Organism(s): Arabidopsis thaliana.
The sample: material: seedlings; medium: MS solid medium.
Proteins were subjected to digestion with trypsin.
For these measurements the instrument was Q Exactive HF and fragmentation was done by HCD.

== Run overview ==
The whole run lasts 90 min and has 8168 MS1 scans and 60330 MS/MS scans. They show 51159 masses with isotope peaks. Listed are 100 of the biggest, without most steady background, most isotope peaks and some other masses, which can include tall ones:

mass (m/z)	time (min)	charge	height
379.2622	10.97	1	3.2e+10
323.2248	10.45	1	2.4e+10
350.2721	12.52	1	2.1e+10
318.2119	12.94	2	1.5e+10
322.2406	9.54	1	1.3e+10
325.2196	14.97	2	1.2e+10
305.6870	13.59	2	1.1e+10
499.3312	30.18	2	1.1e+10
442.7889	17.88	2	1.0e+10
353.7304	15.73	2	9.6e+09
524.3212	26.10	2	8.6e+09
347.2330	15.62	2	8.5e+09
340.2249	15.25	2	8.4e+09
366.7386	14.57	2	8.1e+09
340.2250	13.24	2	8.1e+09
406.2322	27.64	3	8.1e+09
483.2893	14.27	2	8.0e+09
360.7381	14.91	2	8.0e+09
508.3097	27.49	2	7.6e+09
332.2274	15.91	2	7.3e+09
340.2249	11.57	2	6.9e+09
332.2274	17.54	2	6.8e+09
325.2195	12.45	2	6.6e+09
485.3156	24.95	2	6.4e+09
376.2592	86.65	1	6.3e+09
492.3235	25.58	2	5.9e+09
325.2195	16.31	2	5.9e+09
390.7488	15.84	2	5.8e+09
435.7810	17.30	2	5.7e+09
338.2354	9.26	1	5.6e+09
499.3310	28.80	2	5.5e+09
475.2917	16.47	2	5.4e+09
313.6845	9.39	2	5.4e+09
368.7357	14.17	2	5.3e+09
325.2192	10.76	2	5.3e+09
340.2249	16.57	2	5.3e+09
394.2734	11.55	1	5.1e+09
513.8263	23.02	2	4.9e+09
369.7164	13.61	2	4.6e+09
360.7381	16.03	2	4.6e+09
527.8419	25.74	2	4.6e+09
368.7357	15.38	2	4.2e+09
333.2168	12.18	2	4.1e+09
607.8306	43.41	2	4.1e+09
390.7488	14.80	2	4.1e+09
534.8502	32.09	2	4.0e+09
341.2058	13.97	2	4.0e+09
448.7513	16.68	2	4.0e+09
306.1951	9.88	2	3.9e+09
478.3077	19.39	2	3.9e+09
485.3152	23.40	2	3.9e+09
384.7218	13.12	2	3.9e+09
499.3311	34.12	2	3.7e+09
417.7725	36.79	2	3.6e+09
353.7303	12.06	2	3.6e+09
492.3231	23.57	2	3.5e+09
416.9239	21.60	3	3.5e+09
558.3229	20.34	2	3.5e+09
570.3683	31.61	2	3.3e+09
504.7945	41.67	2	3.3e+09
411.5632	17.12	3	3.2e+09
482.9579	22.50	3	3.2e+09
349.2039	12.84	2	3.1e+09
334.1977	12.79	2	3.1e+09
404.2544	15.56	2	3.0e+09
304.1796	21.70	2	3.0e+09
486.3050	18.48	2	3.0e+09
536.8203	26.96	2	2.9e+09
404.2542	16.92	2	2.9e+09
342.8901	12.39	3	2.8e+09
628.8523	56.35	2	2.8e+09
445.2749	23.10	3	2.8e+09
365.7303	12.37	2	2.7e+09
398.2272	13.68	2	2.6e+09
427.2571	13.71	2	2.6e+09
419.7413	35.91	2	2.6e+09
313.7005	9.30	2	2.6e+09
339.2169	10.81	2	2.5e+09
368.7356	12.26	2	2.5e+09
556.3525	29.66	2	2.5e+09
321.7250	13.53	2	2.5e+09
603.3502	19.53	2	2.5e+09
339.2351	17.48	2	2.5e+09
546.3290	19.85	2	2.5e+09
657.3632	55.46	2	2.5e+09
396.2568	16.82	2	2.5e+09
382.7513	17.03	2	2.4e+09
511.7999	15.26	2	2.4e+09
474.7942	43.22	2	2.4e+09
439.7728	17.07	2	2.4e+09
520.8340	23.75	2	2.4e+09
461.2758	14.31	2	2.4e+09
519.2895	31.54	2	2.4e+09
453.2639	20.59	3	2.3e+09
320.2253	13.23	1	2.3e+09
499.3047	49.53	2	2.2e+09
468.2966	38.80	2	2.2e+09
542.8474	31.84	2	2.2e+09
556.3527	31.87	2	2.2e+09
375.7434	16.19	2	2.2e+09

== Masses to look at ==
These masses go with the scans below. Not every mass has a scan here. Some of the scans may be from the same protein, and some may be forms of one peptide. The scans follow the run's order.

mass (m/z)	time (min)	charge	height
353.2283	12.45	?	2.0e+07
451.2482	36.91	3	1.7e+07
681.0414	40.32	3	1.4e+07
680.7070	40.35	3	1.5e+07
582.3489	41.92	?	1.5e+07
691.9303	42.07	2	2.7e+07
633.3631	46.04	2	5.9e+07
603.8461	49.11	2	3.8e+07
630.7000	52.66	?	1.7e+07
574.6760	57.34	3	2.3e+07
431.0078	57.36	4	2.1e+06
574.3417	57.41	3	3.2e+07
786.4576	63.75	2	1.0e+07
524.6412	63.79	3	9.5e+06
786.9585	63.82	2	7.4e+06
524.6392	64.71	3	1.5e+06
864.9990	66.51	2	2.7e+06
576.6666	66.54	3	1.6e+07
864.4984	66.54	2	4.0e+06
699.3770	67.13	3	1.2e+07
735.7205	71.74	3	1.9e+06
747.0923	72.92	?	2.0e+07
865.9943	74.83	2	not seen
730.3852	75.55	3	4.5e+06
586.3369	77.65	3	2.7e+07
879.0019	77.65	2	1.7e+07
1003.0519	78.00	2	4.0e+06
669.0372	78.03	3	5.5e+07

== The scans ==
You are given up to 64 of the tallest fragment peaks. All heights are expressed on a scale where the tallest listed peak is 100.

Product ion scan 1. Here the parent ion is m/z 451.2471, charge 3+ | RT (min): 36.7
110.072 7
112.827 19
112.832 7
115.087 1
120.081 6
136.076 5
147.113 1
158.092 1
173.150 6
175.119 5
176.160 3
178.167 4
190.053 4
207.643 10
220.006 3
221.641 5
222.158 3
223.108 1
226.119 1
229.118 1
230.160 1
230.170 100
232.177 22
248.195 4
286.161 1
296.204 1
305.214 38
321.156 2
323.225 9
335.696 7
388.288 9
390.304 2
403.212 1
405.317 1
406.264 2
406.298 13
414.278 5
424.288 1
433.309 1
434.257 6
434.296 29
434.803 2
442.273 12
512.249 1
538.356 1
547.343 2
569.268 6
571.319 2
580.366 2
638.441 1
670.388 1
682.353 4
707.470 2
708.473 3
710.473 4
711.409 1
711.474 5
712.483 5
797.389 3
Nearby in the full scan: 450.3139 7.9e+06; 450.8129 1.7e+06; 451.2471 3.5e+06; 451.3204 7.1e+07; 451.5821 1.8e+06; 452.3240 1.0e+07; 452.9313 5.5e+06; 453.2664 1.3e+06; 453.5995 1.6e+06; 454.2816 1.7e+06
Assignment: (+304.21)-HLDIGSSYR
ID confidence: 99%
Source protein: Phosphoenolpyruvate carboxylase 3 (PPC3, Q84VW9)
What each peak is:
- 175.12: y1
- 512.25: y4
- 569.27: y5
- 682.35: y6
- 442.27: b1
- 221.64: b1^2+
- 670.39: b3
- 335.70: b3^2+
- 158.09: y1-NH3
- 321.16: y2-NH3
- 414.28: a1
- 110.07: immonium H
- 136.08: immonium Y
- 305.21: whole tag

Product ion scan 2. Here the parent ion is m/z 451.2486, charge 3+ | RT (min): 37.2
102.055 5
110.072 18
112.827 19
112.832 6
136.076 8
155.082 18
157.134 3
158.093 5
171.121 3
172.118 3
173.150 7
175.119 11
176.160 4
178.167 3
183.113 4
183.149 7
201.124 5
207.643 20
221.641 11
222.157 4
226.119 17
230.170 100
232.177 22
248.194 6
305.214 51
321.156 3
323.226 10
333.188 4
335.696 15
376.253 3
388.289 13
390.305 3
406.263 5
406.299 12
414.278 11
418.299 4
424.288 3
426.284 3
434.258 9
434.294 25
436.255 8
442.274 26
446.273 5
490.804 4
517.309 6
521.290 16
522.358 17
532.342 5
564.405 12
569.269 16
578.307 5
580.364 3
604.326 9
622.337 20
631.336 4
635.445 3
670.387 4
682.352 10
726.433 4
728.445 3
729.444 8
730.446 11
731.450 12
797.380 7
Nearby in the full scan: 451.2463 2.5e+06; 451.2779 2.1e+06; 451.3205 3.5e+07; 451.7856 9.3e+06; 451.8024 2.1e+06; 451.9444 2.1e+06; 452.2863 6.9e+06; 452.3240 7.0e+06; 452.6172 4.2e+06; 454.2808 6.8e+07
The same precursor as scan 1. Recurring here: that scan's b1, b1^2+, b3, b3^2+, y1, y5 and y6.
Assignment: (+304.21)-HLDIGSSYR
ID confidence: 99%
Source protein: Phosphoenolpyruvate carboxylase 3 (PPC3, Q84VW9)
What each peak is:
- 175.12: y1
- 569.27: y5
- 682.35: y6
- 797.38: y7
- 442.27: b1
- 221.64: b1^2+
- 670.39: b3
- 335.70: b3^2+
- 158.09: y1-NH3
- 321.16: y2-NH3
- 414.28: a1
- 110.07: immonium H
- 136.08: immonium Y
- 305.21: whole tag

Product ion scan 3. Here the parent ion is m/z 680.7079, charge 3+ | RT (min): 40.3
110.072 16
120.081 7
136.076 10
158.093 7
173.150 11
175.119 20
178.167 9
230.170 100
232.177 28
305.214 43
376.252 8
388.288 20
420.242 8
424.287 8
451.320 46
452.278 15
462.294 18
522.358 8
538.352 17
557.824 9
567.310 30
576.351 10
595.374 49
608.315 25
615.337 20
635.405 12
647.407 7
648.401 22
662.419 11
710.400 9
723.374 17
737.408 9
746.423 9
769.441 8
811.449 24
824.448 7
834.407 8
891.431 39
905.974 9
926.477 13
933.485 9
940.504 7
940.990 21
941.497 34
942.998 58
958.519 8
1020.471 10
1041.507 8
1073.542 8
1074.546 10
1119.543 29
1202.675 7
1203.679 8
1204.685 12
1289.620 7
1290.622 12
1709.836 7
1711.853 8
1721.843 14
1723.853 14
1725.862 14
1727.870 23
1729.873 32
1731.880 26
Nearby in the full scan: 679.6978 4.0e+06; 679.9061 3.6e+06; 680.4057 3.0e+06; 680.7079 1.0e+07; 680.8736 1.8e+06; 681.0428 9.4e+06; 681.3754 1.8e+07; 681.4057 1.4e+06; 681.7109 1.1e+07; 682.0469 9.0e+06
Assignment: (+304.21)-FDK(+304.21)DDTDGSK(+304.21)
ID confidence: 99%
Source protein: hypothetical protein (AT9943_LOCUS3462, A0A7G2E2S3)
What each peak is:
- 451.32: y1
- 538.35: y2
- 595.37: y3
- 710.40: y4
- 811.45: y5
- 926.48: y6
- 1041.51: y7
- 737.41: y8^2+
- 452.28: b1
- 567.31: b2
- 557.82: b4^2+
- 615.34: b5^2+
- 723.37: b7^2+
- 424.29: a1
- 120.08: immonium F
- 305.21: whole tag

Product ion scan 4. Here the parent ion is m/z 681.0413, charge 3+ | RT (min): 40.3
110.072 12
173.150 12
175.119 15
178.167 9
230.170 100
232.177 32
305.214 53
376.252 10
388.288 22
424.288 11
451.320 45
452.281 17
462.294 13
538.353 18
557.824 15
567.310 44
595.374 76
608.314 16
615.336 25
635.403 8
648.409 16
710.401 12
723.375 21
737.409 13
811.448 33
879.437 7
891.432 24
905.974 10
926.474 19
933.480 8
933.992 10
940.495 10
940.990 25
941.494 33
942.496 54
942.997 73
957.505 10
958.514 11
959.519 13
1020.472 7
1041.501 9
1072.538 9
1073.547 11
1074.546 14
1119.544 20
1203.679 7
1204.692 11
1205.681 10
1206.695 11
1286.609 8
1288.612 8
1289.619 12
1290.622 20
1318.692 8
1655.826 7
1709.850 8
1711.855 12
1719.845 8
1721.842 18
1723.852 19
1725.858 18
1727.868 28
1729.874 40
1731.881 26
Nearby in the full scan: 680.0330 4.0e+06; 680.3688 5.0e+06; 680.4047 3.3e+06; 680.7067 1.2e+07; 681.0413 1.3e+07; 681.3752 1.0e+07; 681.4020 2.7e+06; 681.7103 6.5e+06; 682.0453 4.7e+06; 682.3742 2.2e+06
Assignment: (+304.21)-FDK(+304.21)DDTDGSK(+304.21) selected as M+1
ID confidence: 99%
Source protein: hypothetical protein (AT9943_LOCUS3462, A0A7G2E2S3)
What each peak is:
- 451.32: y1
- 538.35: y2
- 595.37: y3
- 710.40: y4
- 811.45: y5
- 926.47: y6
- 1041.50: y7
- 737.41: y8^2+
- 452.28: b1
- 567.31: b2
- 557.82: b4^2+
- 615.34: b5^2+
- 723.38: b7^2+
- 424.29: a1
- 305.21: whole tag

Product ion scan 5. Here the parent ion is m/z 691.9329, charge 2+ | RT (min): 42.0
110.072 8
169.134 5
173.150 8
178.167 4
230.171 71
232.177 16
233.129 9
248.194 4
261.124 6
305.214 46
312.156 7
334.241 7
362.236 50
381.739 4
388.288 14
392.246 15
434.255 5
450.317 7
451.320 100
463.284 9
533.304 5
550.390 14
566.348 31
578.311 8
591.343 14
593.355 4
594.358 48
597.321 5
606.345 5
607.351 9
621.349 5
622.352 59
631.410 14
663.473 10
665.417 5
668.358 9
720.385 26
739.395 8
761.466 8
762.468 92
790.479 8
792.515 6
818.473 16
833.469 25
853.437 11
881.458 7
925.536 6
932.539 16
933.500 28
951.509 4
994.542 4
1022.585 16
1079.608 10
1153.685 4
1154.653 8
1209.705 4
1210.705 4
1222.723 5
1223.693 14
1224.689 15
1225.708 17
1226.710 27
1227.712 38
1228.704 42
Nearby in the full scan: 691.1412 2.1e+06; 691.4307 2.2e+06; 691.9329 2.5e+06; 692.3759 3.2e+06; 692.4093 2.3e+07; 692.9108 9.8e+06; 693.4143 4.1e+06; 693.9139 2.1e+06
Assignment: (+304.21)-SAQELVK(+304.21)
ID confidence: 90%
Source protein: Phosphoenolpyruvate carboxylase 3 (PPC3, Q84VW9)
What each peak is:
- 451.32: y1
- 550.39: y2
- 663.47: y3
- 792.52: y4
- 392.25: b1
- 463.28: b2
- 591.34: b3
- 720.39: b4
- 833.47: b5
- 932.54: b6
- 305.21: whole tag
Probably mixed in: (+304.21)-GPYPVDK(+304.21) (2+), giving y2 566.35, b3 622.35, y3 665.42, y4 762.47, b5 818.47, y5 925.54, b6 933.50, y6 1022.59

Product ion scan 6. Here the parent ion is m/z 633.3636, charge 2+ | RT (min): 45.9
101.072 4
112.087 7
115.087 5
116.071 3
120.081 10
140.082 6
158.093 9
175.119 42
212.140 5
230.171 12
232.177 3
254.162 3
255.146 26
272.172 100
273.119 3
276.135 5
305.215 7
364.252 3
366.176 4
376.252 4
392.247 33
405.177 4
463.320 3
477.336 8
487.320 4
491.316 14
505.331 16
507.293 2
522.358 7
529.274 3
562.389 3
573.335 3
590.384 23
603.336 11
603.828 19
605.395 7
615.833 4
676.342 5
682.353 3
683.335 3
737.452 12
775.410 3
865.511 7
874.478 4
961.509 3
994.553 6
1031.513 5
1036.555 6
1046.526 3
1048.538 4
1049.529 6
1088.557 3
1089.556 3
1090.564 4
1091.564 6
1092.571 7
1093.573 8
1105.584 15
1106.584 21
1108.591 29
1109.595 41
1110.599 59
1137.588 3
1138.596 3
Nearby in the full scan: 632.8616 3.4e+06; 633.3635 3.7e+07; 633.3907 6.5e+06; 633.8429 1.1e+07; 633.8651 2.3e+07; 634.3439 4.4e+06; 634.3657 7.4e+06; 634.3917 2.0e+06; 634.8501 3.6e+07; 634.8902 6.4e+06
Assignment: (+304.21)-SVVFQEPR
ID confidence: 99%
Source protein: Phosphoenolpyruvate carboxylase 3 (PPC3, Q84VW9) (or a close relative)
What each peak is:
- 175.12: y1
- 272.17: y2
- 529.27: y4
- 676.34: y5
- 775.41: y6
- 874.48: y7
- 392.25: b1
- 491.32: b2
- 590.38: b3
- 737.45: b4
- 865.51: b5
- 994.55: b6
- 158.09: y1-NH3
- 254.16: y2-H2O
- 255.15: y2-NH3
- 364.25: a1
- 463.32: a2
- 562.39: a3
- 276.14: internal-FQ
- 405.18: internal-FQE
- 101.07: immonium Q
- 112.09: immonium R-NH3
- 120.08: immonium F
- 305.22: whole tag

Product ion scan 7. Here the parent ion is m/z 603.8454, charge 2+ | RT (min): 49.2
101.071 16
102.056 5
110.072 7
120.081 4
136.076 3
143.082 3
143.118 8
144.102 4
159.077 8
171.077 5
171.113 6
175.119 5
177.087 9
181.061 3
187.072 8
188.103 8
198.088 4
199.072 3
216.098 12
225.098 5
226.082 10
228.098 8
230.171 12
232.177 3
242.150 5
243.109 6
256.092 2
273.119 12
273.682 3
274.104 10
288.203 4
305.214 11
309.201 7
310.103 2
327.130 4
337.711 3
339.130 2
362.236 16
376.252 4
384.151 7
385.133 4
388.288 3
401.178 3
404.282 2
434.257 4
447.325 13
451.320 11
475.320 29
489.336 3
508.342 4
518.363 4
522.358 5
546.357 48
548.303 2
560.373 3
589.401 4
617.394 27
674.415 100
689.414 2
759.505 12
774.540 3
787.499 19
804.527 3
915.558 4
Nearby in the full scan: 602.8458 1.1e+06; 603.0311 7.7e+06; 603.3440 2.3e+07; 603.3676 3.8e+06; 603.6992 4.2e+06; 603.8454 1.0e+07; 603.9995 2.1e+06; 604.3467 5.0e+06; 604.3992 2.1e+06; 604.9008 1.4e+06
Assignment: (+304.21)-GIAAGLQNTG selected as M+1
ID confidence: 99%
Source protein: Phosphoenolpyruvate carboxylase 3 (PPC3, Q84VW9) (or a close relative)
What each peak is:
- 177.09: y2
- 362.24: b1
- 475.32: b2
- 546.36: b3
- 617.39: b4
- 674.42: b5
- 787.50: b6
- 915.56: b7
- 159.08: y2-H2O
- 273.12: y3-H2O
- 274.10: y3-NH3
- 401.18: y4-H2O
- 447.33: a2
- 518.36: a3
- 589.40: a4
- 759.51: a6
- 143.08: internal-AA
- 143.12: internal-GL-CO
- 171.11: internal-GL
- 188.10: internal-NT-CO
- 198.09: internal-NT-H2O
- 216.10: internal-NT
- 242.15: internal-LQ
- 243.11: internal-QN
- 101.07: immonium Q
- 305.21: whole tag

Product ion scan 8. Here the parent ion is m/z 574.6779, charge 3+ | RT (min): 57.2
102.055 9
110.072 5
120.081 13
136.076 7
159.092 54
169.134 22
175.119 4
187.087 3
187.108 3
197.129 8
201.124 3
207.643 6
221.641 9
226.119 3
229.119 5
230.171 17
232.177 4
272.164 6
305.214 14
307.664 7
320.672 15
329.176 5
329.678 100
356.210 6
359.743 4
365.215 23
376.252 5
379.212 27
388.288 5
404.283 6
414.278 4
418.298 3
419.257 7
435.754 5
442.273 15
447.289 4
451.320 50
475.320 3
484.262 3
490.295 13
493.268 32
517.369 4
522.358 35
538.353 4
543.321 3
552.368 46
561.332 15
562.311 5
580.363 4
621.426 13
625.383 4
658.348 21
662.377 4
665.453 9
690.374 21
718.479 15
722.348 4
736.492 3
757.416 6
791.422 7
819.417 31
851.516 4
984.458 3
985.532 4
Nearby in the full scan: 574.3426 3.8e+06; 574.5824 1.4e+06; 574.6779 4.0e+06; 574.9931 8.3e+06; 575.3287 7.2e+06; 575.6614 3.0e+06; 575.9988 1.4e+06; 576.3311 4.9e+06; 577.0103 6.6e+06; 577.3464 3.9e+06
Assignment: (+304.21)-HTDVLDAITK(+304.21) selected as M+1
ID confidence: 99%
Source protein: Phosphoenolpyruvate carboxylase 3 (PPC3, Q84VW9)
What each peak is:
- 451.32: y1
- 552.37: y2
- 665.45: y3
- 736.49: y4
- 851.52: y5
- 442.27: b1
- 221.64: b1^2+
- 543.32: b2
- 272.16: b2^2+
- 658.35: b3
- 329.68: b3^2+
- 757.42: b4
- 379.21: b4^2+
- 435.75: b5^2+
- 985.53: b6
- 493.27: b6^2+
- 718.48: y4-H2O
- 359.74: y4-H2O^2+
- 320.67: b3-H2O^2+
- 484.26: b6-H2O^2+
- 414.28: a1
- 201.12: internal-LD-CO
- 229.12: internal-LD
- 110.07: immonium H
- 305.21: whole tag

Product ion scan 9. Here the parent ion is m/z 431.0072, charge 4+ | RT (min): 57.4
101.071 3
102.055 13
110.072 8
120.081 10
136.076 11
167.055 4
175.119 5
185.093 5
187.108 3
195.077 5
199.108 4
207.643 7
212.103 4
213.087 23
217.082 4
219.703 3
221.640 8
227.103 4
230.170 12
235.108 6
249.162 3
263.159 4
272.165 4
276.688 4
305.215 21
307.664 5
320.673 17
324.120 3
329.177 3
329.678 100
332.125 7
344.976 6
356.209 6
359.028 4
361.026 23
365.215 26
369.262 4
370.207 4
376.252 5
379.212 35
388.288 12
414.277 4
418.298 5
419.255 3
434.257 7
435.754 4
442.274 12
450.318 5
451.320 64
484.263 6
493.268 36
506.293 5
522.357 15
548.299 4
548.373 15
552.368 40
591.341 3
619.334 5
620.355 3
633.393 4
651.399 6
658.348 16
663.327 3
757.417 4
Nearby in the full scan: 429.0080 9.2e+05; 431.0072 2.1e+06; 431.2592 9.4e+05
Assignment: (+304.21)-HTDVLDAITK(+304.21)
ID confidence: 99%
Source protein: Phosphoenolpyruvate carboxylase 3 (PPC3, Q84VW9)
What each peak is:
- 451.32: y1
- 552.37: y2
- 276.69: y2^2+
- 442.27: b1
- 221.64: b1^2+
- 272.17: b2^2+
- 658.35: b3
- 329.68: b3^2+
- 757.42: b4
- 379.21: b4^2+
- 435.75: b5^2+
- 493.27: b6^2+
- 263.16: b2-H2O^2+
- 320.67: b3-H2O^2+
- 370.21: b4-H2O^2+
- 484.26: b6-H2O^2+
- 414.28: a1
- 217.08: internal-TD
- 110.07: immonium H
- 305.22: whole tag

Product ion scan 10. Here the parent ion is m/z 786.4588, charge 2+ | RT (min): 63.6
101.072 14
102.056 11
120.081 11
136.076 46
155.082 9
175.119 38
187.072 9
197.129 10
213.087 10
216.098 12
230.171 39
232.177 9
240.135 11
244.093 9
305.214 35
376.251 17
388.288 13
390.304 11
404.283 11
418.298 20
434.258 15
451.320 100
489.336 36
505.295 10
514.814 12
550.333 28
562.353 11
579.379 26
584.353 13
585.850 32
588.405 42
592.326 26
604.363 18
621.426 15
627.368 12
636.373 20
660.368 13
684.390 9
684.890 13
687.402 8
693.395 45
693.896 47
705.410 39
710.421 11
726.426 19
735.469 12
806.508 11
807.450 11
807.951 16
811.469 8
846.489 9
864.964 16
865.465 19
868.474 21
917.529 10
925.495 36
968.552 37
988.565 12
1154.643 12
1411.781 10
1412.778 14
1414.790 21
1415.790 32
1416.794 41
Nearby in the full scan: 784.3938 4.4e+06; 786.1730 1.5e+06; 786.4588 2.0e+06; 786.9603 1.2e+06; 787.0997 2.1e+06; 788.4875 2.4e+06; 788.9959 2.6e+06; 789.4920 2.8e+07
Assignment: (+304.21)-LADLEAAPAAVAR
ID confidence: 99%
Source protein: Phosphoenolpyruvate carboxylase 3 (PPC3, Q84VW9) (or a close relative)
What each peak is:
- 175.12: y1
- 584.35: y6
- 726.43: y8
- 968.55: y10
- 418.30: b1
- 489.34: b2
- 604.36: b3
- 846.49: b5
- 917.53: b6
- 988.57: b7
- 390.30: a1
- 102.06: immonium E
- 305.21: whole tag
Probably mixed in: (+304.21)-EASLYGLGENSQANGIK(+304.21) (3+), giving y1 451.32, b2 505.30, b3 592.33, y3 621.43, b4 705.41, y4 735.47, y5 806.51, b5 868.47, b6 925.50

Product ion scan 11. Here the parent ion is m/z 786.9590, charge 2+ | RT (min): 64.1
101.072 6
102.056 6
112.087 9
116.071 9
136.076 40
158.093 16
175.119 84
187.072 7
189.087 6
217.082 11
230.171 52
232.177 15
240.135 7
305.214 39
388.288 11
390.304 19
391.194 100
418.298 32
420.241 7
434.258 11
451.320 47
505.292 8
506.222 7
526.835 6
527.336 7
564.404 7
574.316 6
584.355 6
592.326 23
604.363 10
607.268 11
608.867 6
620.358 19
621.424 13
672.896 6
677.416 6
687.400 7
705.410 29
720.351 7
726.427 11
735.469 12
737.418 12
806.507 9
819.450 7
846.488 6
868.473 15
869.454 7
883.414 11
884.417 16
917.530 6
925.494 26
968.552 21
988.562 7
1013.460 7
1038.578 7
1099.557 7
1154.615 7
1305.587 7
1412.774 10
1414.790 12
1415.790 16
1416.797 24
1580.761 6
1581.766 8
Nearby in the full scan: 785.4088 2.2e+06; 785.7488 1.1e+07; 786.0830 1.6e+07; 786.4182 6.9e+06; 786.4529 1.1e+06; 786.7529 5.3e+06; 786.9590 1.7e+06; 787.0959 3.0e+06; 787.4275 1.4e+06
Assignment: (+304.21)-LADLEAAPAAVAR selected as M+1
ID confidence: 99%
Source protein: Phosphoenolpyruvate carboxylase 3 (PPC3, Q84VW9) (or a close relative)
What each peak is:
- 175.12: y1
- 584.36: y6
- 726.43: y8
- 968.55: y10
- 1154.62: y12
- 418.30: b1
- 604.36: b3
- 846.49: b5
- 917.53: b6
- 988.56: b7
- 158.09: y1-NH3
- 390.30: a1
- 240.14: internal-AAP
- 102.06: immonium E
- 112.09: immonium R-NH3
- 305.21: whole tag

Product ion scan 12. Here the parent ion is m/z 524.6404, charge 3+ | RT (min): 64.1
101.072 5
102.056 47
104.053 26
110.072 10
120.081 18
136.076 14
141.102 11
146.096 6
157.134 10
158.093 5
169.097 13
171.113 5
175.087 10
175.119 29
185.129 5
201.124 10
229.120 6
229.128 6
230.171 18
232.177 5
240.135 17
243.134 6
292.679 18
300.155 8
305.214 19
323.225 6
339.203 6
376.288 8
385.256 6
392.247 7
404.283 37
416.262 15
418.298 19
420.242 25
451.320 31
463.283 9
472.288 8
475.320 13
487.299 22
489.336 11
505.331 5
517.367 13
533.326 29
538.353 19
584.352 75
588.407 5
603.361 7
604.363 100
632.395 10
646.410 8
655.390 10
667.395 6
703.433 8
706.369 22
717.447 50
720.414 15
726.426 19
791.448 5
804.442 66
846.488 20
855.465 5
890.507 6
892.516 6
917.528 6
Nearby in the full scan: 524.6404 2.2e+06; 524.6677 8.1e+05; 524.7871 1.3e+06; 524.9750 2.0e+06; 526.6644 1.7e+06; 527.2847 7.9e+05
The same neutral mass as scan 10, at another charge. Recurring here: scan 10's b1, b2, b3, b5, b6, y1, y6 and y8.
Assignment: (+304.21)-LADLEAAPAAVAR
ID confidence: 99%
Source protein: Phosphoenolpyruvate carboxylase 3 (PPC3, Q84VW9) (or a close relative)
What each peak is:
- 175.12: y1
- 416.26: y4
- 487.30: y5
- 584.35: y6
- 292.68: y6^2+
- 655.39: y7
- 726.43: y8
- 855.47: y9
- 418.30: b1
- 489.34: b2
- 604.36: b3
- 717.45: b4
- 846.49: b5
- 917.53: b6
- 158.09: y1-NH3
- 229.13: y2-NH3
- 240.14: internal-AAP
- 300.16: internal-ADL
- 339.20: internal-PAAV
- 102.06: immonium E
- 305.21: whole tag

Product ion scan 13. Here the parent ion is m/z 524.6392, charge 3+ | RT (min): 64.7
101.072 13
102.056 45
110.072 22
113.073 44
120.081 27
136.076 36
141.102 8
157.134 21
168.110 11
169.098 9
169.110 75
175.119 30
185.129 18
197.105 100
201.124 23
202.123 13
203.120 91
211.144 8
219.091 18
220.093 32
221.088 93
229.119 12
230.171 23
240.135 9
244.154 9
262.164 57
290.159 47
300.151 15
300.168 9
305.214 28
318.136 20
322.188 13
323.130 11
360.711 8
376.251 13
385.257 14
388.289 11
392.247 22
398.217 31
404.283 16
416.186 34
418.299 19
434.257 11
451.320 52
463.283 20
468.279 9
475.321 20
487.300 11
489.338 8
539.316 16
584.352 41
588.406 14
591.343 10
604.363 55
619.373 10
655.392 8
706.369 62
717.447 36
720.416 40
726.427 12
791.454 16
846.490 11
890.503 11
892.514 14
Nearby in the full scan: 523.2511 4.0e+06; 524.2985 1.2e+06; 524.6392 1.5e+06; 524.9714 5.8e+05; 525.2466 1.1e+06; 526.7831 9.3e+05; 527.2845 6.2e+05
Same precursor as scan 12. Recurring here: that scan's b3, b4, b5, y1, y5, y6, y7 and y8.
Assignment: (+304.21)-LADLEAAPAAVAR
ID confidence: 90%
Source protein: Phosphoenolpyruvate carboxylase 3 (PPC3, Q84VW9) (or a close relative)
What each peak is:
- 175.12: y1
- 487.30: y5
- 244.15: y5^2+
- 584.35: y6
- 655.39: y7
- 726.43: y8
- 418.30: b1
- 489.34: b2
- 604.36: b3
- 717.45: b4
- 846.49: b5
- 102.06: immonium E
- 305.21: whole tag

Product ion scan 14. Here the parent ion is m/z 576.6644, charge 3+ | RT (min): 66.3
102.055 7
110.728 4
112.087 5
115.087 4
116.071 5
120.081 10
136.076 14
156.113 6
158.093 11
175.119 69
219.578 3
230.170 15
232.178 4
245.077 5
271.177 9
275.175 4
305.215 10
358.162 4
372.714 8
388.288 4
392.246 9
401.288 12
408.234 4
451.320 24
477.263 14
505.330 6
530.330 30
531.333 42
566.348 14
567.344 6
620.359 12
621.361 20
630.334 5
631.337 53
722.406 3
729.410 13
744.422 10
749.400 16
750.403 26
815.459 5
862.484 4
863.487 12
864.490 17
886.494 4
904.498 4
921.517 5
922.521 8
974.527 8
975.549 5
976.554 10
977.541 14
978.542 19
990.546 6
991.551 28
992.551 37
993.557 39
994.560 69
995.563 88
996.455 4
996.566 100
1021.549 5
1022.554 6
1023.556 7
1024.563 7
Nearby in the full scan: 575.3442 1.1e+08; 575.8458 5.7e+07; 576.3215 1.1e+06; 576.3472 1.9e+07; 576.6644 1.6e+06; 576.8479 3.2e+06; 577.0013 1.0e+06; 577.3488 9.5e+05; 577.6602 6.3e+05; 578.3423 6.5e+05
Assignment: (+304.21)-GDPGIAALYDK(+304.21)
ID confidence: 90%
Source protein: Phosphoenolpyruvate carboxylase 3 (PPC3, Q84VW9) (or a close relative)
What each peak is:
- 451.32: y1
- 566.35: y2
- 729.41: y3
- 477.26: b2
- 631.34: b4
- 744.42: b5
- 815.46: b6
- 886.49: b7
- 864.49: p^2+
- 136.08: immonium Y
- 305.22: whole tag
Probably mixed in: (+304.21)-SIDELLR (2+), giving y1 175.12, y3 401.29, b2 505.33, y4 530.33, b3 620.36, b4 749.40, b5 862.48

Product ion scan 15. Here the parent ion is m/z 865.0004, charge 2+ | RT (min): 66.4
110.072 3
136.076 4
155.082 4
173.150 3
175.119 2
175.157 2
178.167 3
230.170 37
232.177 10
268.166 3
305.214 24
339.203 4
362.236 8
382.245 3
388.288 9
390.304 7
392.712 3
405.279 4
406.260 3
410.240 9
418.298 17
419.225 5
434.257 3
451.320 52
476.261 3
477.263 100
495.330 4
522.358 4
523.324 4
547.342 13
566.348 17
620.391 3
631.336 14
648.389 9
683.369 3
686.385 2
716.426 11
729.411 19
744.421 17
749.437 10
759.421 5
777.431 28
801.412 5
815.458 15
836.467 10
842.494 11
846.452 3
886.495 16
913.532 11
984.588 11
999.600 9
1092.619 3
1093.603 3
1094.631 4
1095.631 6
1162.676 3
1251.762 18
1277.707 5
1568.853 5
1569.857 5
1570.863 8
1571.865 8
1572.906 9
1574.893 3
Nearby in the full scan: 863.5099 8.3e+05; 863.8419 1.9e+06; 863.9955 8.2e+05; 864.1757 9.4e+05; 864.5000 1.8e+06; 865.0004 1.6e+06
Assignment: (+304.21)-GDPGIAALYDK(+304.21) selected as M+1
ID confidence: 99%
Source protein: Phosphoenolpyruvate carboxylase 3 (PPC3, Q84VW9) (or a close relative)
What each peak is:
- 451.32: y1
- 566.35: y2
- 729.41: y3
- 842.49: y4
- 913.53: y5
- 362.24: b1
- 477.26: b2
- 631.34: b4
- 744.42: b5
- 815.46: b6
- 886.50: b7
- 716.43: a5
- 155.08: internal-PG
- 268.17: internal-PGI
- 339.20: internal-PGIA
- 410.24: internal-PGIAA
- 523.32: internal-PGIAAL
- 136.08: immonium Y
- 305.21: whole tag

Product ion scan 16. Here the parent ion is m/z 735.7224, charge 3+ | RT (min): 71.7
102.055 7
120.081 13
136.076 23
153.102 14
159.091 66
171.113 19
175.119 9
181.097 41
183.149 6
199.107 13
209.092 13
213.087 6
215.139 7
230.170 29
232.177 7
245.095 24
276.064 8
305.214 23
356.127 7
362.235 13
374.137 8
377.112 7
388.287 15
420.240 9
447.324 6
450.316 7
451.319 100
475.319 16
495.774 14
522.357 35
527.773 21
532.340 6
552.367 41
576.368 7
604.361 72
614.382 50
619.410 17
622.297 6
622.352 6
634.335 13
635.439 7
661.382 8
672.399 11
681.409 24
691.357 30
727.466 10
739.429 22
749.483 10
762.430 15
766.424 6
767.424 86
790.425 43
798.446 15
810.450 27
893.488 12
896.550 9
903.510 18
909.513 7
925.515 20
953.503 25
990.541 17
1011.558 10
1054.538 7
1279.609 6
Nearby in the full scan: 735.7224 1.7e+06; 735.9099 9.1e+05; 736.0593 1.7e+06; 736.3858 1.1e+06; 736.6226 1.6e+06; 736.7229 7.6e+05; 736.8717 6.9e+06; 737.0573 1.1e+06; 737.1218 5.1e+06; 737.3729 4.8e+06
Assignment: (+304.21)-GLEYWPTPM(+15.99)EETK(+304.21)
ID confidence: 99%
Source protein: hypothetical protein (AT9943_LOCUS3462, A0A7G2E2S3)
What each peak is:
- 451.32: y1
- 552.37: y2
- 681.41: y3
- 810.45: y4
- 1054.54: y6
- 527.77: y6^2+
- 362.24: b1
- 475.32: b2
- 604.36: b3
- 767.42: b4
- 953.50: b5
- 893.49: y5-CH4SO
- 990.54: y6-CH4SO
- 495.77: y6-CH4SO^2+
- 447.32: a2
- 576.37: a3
- 739.43: a4
- 171.11: internal-PT-CO
- 181.10: internal-PT-H2O
- 199.11: internal-PT
- 245.10: internal-PM(+15.99)
- 356.13: internal-PM(+15.99)E-H2O
- 374.14: internal-PM(+15.99)E
- 102.06: immonium E
- 136.08: immonium Y
- 159.09: immonium W
- 305.21: whole tag

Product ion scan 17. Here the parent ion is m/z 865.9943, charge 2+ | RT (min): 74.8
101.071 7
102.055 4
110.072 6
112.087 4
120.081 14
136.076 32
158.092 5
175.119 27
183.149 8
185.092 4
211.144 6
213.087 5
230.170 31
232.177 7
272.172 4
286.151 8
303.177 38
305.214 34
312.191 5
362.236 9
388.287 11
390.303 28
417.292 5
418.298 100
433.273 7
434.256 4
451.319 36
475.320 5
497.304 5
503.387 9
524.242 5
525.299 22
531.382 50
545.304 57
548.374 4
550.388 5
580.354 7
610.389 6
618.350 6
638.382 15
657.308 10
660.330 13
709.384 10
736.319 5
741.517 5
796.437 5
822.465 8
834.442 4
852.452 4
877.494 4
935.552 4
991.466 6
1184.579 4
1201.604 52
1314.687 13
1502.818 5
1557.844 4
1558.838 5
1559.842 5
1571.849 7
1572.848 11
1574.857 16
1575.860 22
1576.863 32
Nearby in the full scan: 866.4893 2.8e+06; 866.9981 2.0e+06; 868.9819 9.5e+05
Assignment: (+304.21)-GAFELITDEK(+304.21)
ID confidence: 90%
Source protein: hypothetical protein (AT9943_LOCUS3462, A0A7G2E2S3)
What each peak is:
- 451.32: y1
- 796.44: y4
- 362.24: b1
- 433.27: b2
- 709.38: b4
- 822.47: b5
- 935.55: b6
- 102.06: immonium E
- 120.08: immonium F
- 305.21: whole tag

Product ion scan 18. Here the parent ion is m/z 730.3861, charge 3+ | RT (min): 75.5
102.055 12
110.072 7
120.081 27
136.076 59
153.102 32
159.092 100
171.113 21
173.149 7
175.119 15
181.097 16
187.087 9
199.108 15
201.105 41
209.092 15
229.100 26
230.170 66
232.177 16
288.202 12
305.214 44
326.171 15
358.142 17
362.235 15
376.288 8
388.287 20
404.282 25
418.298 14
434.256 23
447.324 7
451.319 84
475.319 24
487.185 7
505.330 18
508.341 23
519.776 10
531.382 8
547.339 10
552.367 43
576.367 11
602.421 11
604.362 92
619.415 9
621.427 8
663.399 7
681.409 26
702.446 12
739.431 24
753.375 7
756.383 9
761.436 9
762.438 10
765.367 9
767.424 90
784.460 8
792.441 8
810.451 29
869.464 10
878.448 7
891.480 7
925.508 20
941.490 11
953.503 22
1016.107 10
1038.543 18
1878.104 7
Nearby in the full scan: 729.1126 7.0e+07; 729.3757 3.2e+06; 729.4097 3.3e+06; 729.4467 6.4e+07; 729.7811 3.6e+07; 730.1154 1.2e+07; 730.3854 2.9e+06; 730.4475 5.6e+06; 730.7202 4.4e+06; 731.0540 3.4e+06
Relative to scan 16, the neutral mass is about 16.01 Da lighter. Shared peaks include that scan's b2, b3, b4, b5, y1, y2, y3 and y4. Moved by the same mass, divided by the ion's charge: that scan's y6 to 1038.54, y6^2+ to 519.78.
Assignment: (+304.21)-GLEYWPTPMEETK(+304.21)
ID confidence: 99%
Source protein: hypothetical protein (AT9943_LOCUS3462, A0A7G2E2S3)
What each peak is:
- 451.32: y1
- 552.37: y2
- 681.41: y3
- 810.45: y4
- 941.49: y5
- 1038.54: y6
- 519.78: y6^2+
- 362.24: b1
- 475.32: b2
- 604.36: b3
- 767.42: b4
- 953.50: b5
- 663.40: y3-H2O
- 792.44: y4-H2O
- 447.32: a2
- 576.37: a3
- 739.43: a4
- 925.51: a5
- 171.11: internal-PT-CO
- 181.10: internal-PT-H2O
- 199.11: internal-PT
- 201.11: internal-PM-CO
- 229.10: internal-PM
- 358.14: internal-PME
- 487.19: internal-PMEE
- 102.06: immonium E
- 136.08: immonium Y
- 159.09: immonium W
- 305.21: whole tag

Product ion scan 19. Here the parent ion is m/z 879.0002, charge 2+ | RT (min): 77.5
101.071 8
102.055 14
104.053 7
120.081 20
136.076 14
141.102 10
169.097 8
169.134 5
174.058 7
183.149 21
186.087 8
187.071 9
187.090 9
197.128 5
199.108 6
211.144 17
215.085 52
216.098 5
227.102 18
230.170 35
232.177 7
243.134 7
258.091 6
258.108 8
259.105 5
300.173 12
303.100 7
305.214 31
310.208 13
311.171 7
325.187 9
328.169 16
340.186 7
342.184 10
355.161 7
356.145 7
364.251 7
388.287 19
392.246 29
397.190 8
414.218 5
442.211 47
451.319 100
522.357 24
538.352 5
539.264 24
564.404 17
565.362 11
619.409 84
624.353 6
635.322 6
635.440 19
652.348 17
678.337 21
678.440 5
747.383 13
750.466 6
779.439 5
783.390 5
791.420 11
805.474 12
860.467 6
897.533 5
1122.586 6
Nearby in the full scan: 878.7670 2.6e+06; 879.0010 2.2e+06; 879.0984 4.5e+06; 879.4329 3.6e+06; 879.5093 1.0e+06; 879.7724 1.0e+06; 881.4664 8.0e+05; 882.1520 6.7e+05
Assignment: (+304.21)-SPEEIFDALK(+304.21)
ID confidence: 99%
Source protein: Phosphoenolpyruvate carboxylase 3 (PPC3, Q84VW9) (or a close relative)
What each peak is:
- 451.32: y1
- 564.40: y2
- 635.44: y3
- 750.47: y4
- 897.53: y5
- 392.25: b1
- 747.38: b4
- 860.47: b5
- 364.25: a1
- 356.15: internal-PEE
- 102.06: immonium E
- 120.08: immonium F
- 305.21: whole tag

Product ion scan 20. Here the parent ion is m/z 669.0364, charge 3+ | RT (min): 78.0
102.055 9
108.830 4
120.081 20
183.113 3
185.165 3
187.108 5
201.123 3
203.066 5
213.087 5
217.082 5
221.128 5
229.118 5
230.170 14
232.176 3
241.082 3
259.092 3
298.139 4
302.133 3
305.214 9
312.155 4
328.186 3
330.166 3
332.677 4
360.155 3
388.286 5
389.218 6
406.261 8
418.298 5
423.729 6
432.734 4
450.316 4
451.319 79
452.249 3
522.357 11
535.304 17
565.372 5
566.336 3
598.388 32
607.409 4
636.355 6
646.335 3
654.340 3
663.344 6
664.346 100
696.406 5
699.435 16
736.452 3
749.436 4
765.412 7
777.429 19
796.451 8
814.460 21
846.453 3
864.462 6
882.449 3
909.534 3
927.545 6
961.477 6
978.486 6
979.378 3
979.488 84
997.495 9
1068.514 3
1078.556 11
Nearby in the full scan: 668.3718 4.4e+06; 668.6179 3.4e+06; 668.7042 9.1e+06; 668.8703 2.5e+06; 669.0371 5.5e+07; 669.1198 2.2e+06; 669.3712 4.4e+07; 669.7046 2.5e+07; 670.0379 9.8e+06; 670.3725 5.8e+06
Assignment: (+304.21)-TEEISDVLDTFK(+304.21)
ID confidence: 99%
Source protein: Phosphoenolpyruvate carboxylase 3 (PPC3, Q84VW9)
What each peak is:
- 451.32: y1
- 598.39: y2
- 699.44: y3
- 814.46: y4
- 927.55: y5
- 406.26: b1
- 535.30: b2
- 664.35: b3
- 777.43: b4
- 864.46: b5
- 979.49: b6
- 1078.56: b7
- 796.45: y4-H2O
- 909.53: y5-H2O
- 646.34: b3-H2O
- 846.45: b5-H2O
- 961.48: b6-H2O
- 636.36: a3
- 749.44: a4
- 183.11: internal-IS-H2O
- 201.12: internal-IS
- 203.07: internal-SD
- 217.08: internal-DT
- 229.12: internal-LD
- 241.08: internal-EE-H2O
- 259.09: internal-EE
- 302.13: internal-SDV
- 312.16: internal-EIS-H2O
- 328.19: internal-DVL
- 330.17: internal-EIS
- 102.06: immonium E
- 120.08: immonium F
- 305.21: whole tag

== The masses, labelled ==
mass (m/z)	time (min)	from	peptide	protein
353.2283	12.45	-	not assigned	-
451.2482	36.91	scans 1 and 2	(+304.21)-HLDIGSSYR	PPC3
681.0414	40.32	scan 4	(+304.21)-FDK(+304.21)DDTDGSK(+304.21) selected as M+1	hypothetical protein (A0A7G2E2S3)
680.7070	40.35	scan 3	(+304.21)-FDK(+304.21)DDTDGSK(+304.21)	hypothetical protein (A0A7G2E2S3)
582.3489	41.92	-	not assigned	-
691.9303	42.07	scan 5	(+304.21)-SAQELVK(+304.21)	PPC3
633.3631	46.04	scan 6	(+304.21)-SVVFQEPR	PPC3 (or a close relative)
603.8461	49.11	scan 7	(+304.21)-GIAAGLQNTG selected as M+1	PPC3 (or a close relative)
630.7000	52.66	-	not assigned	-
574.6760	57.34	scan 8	(+304.21)-HTDVLDAITK(+304.21) selected as M+1	PPC3
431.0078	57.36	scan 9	(+304.21)-HTDVLDAITK(+304.21)	PPC3
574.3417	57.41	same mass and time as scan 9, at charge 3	(+304.21)-HTDVLDAITK(+304.21)	PPC3
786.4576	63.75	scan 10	(+304.21)-LADLEAAPAAVAR	PPC3 (or a close relative)
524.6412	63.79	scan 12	(+304.21)-LADLEAAPAAVAR	PPC3 (or a close relative)
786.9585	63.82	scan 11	(+304.21)-LADLEAAPAAVAR selected as M+1	PPC3 (or a close relative)
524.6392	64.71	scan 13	(+304.21)-LADLEAAPAAVAR	PPC3 (or a close relative)
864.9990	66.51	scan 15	(+304.21)-GDPGIAALYDK(+304.21) selected as M+1	PPC3 (or a close relative)
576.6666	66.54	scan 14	(+304.21)-GDPGIAALYDK(+304.21)	PPC3 (or a close relative)
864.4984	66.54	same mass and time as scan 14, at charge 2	(+304.21)-GDPGIAALYDK(+304.21)	PPC3 (or a close relative)
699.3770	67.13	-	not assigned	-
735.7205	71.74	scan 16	(+304.21)-GLEYWPTPM(+15.99)EETK(+304.21)	hypothetical protein (A0A7G2E2S3)
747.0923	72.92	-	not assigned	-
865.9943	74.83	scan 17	(+304.21)-GAFELITDEK(+304.21)	hypothetical protein (A0A7G2E2S3)
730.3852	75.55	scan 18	(+304.21)-GLEYWPTPMEETK(+304.21)	hypothetical protein (A0A7G2E2S3)
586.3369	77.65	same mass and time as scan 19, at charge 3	(+304.21)-SPEEIFDALK(+304.21)	PPC3 (or a close relative)
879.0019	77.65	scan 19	(+304.21)-SPEEIFDALK(+304.21)	PPC3 (or a close relative)
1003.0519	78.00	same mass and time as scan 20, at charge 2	(+304.21)-TEEISDVLDTFK(+304.21)	PPC3
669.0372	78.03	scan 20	(+304.21)-TEEISDVLDTFK(+304.21)	PPC3

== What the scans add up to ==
- Scans 1, 2, 5, 6, 7, 8, 9, 10, 11, 12, 13, 14, 15, 19 and 20: 9 peptides of Phosphoenolpyruvate carboxylase 3 (PPC3, Q84VW9). These scans cover residues 153-162, 458-476, 505-516, 565-577, 727-734, 833-843, 932-938 and 959-968 of its 968 residues. 5 of the peptides could also come from a close relative.
- Scans 3, 4, 16, 17 and 18: 3 peptides of hypothetical protein (AT9943_LOCUS3462, A0A7G2E2S3). These scans cover residues 134-143, 254-263 and 276-288 of its 655 residues.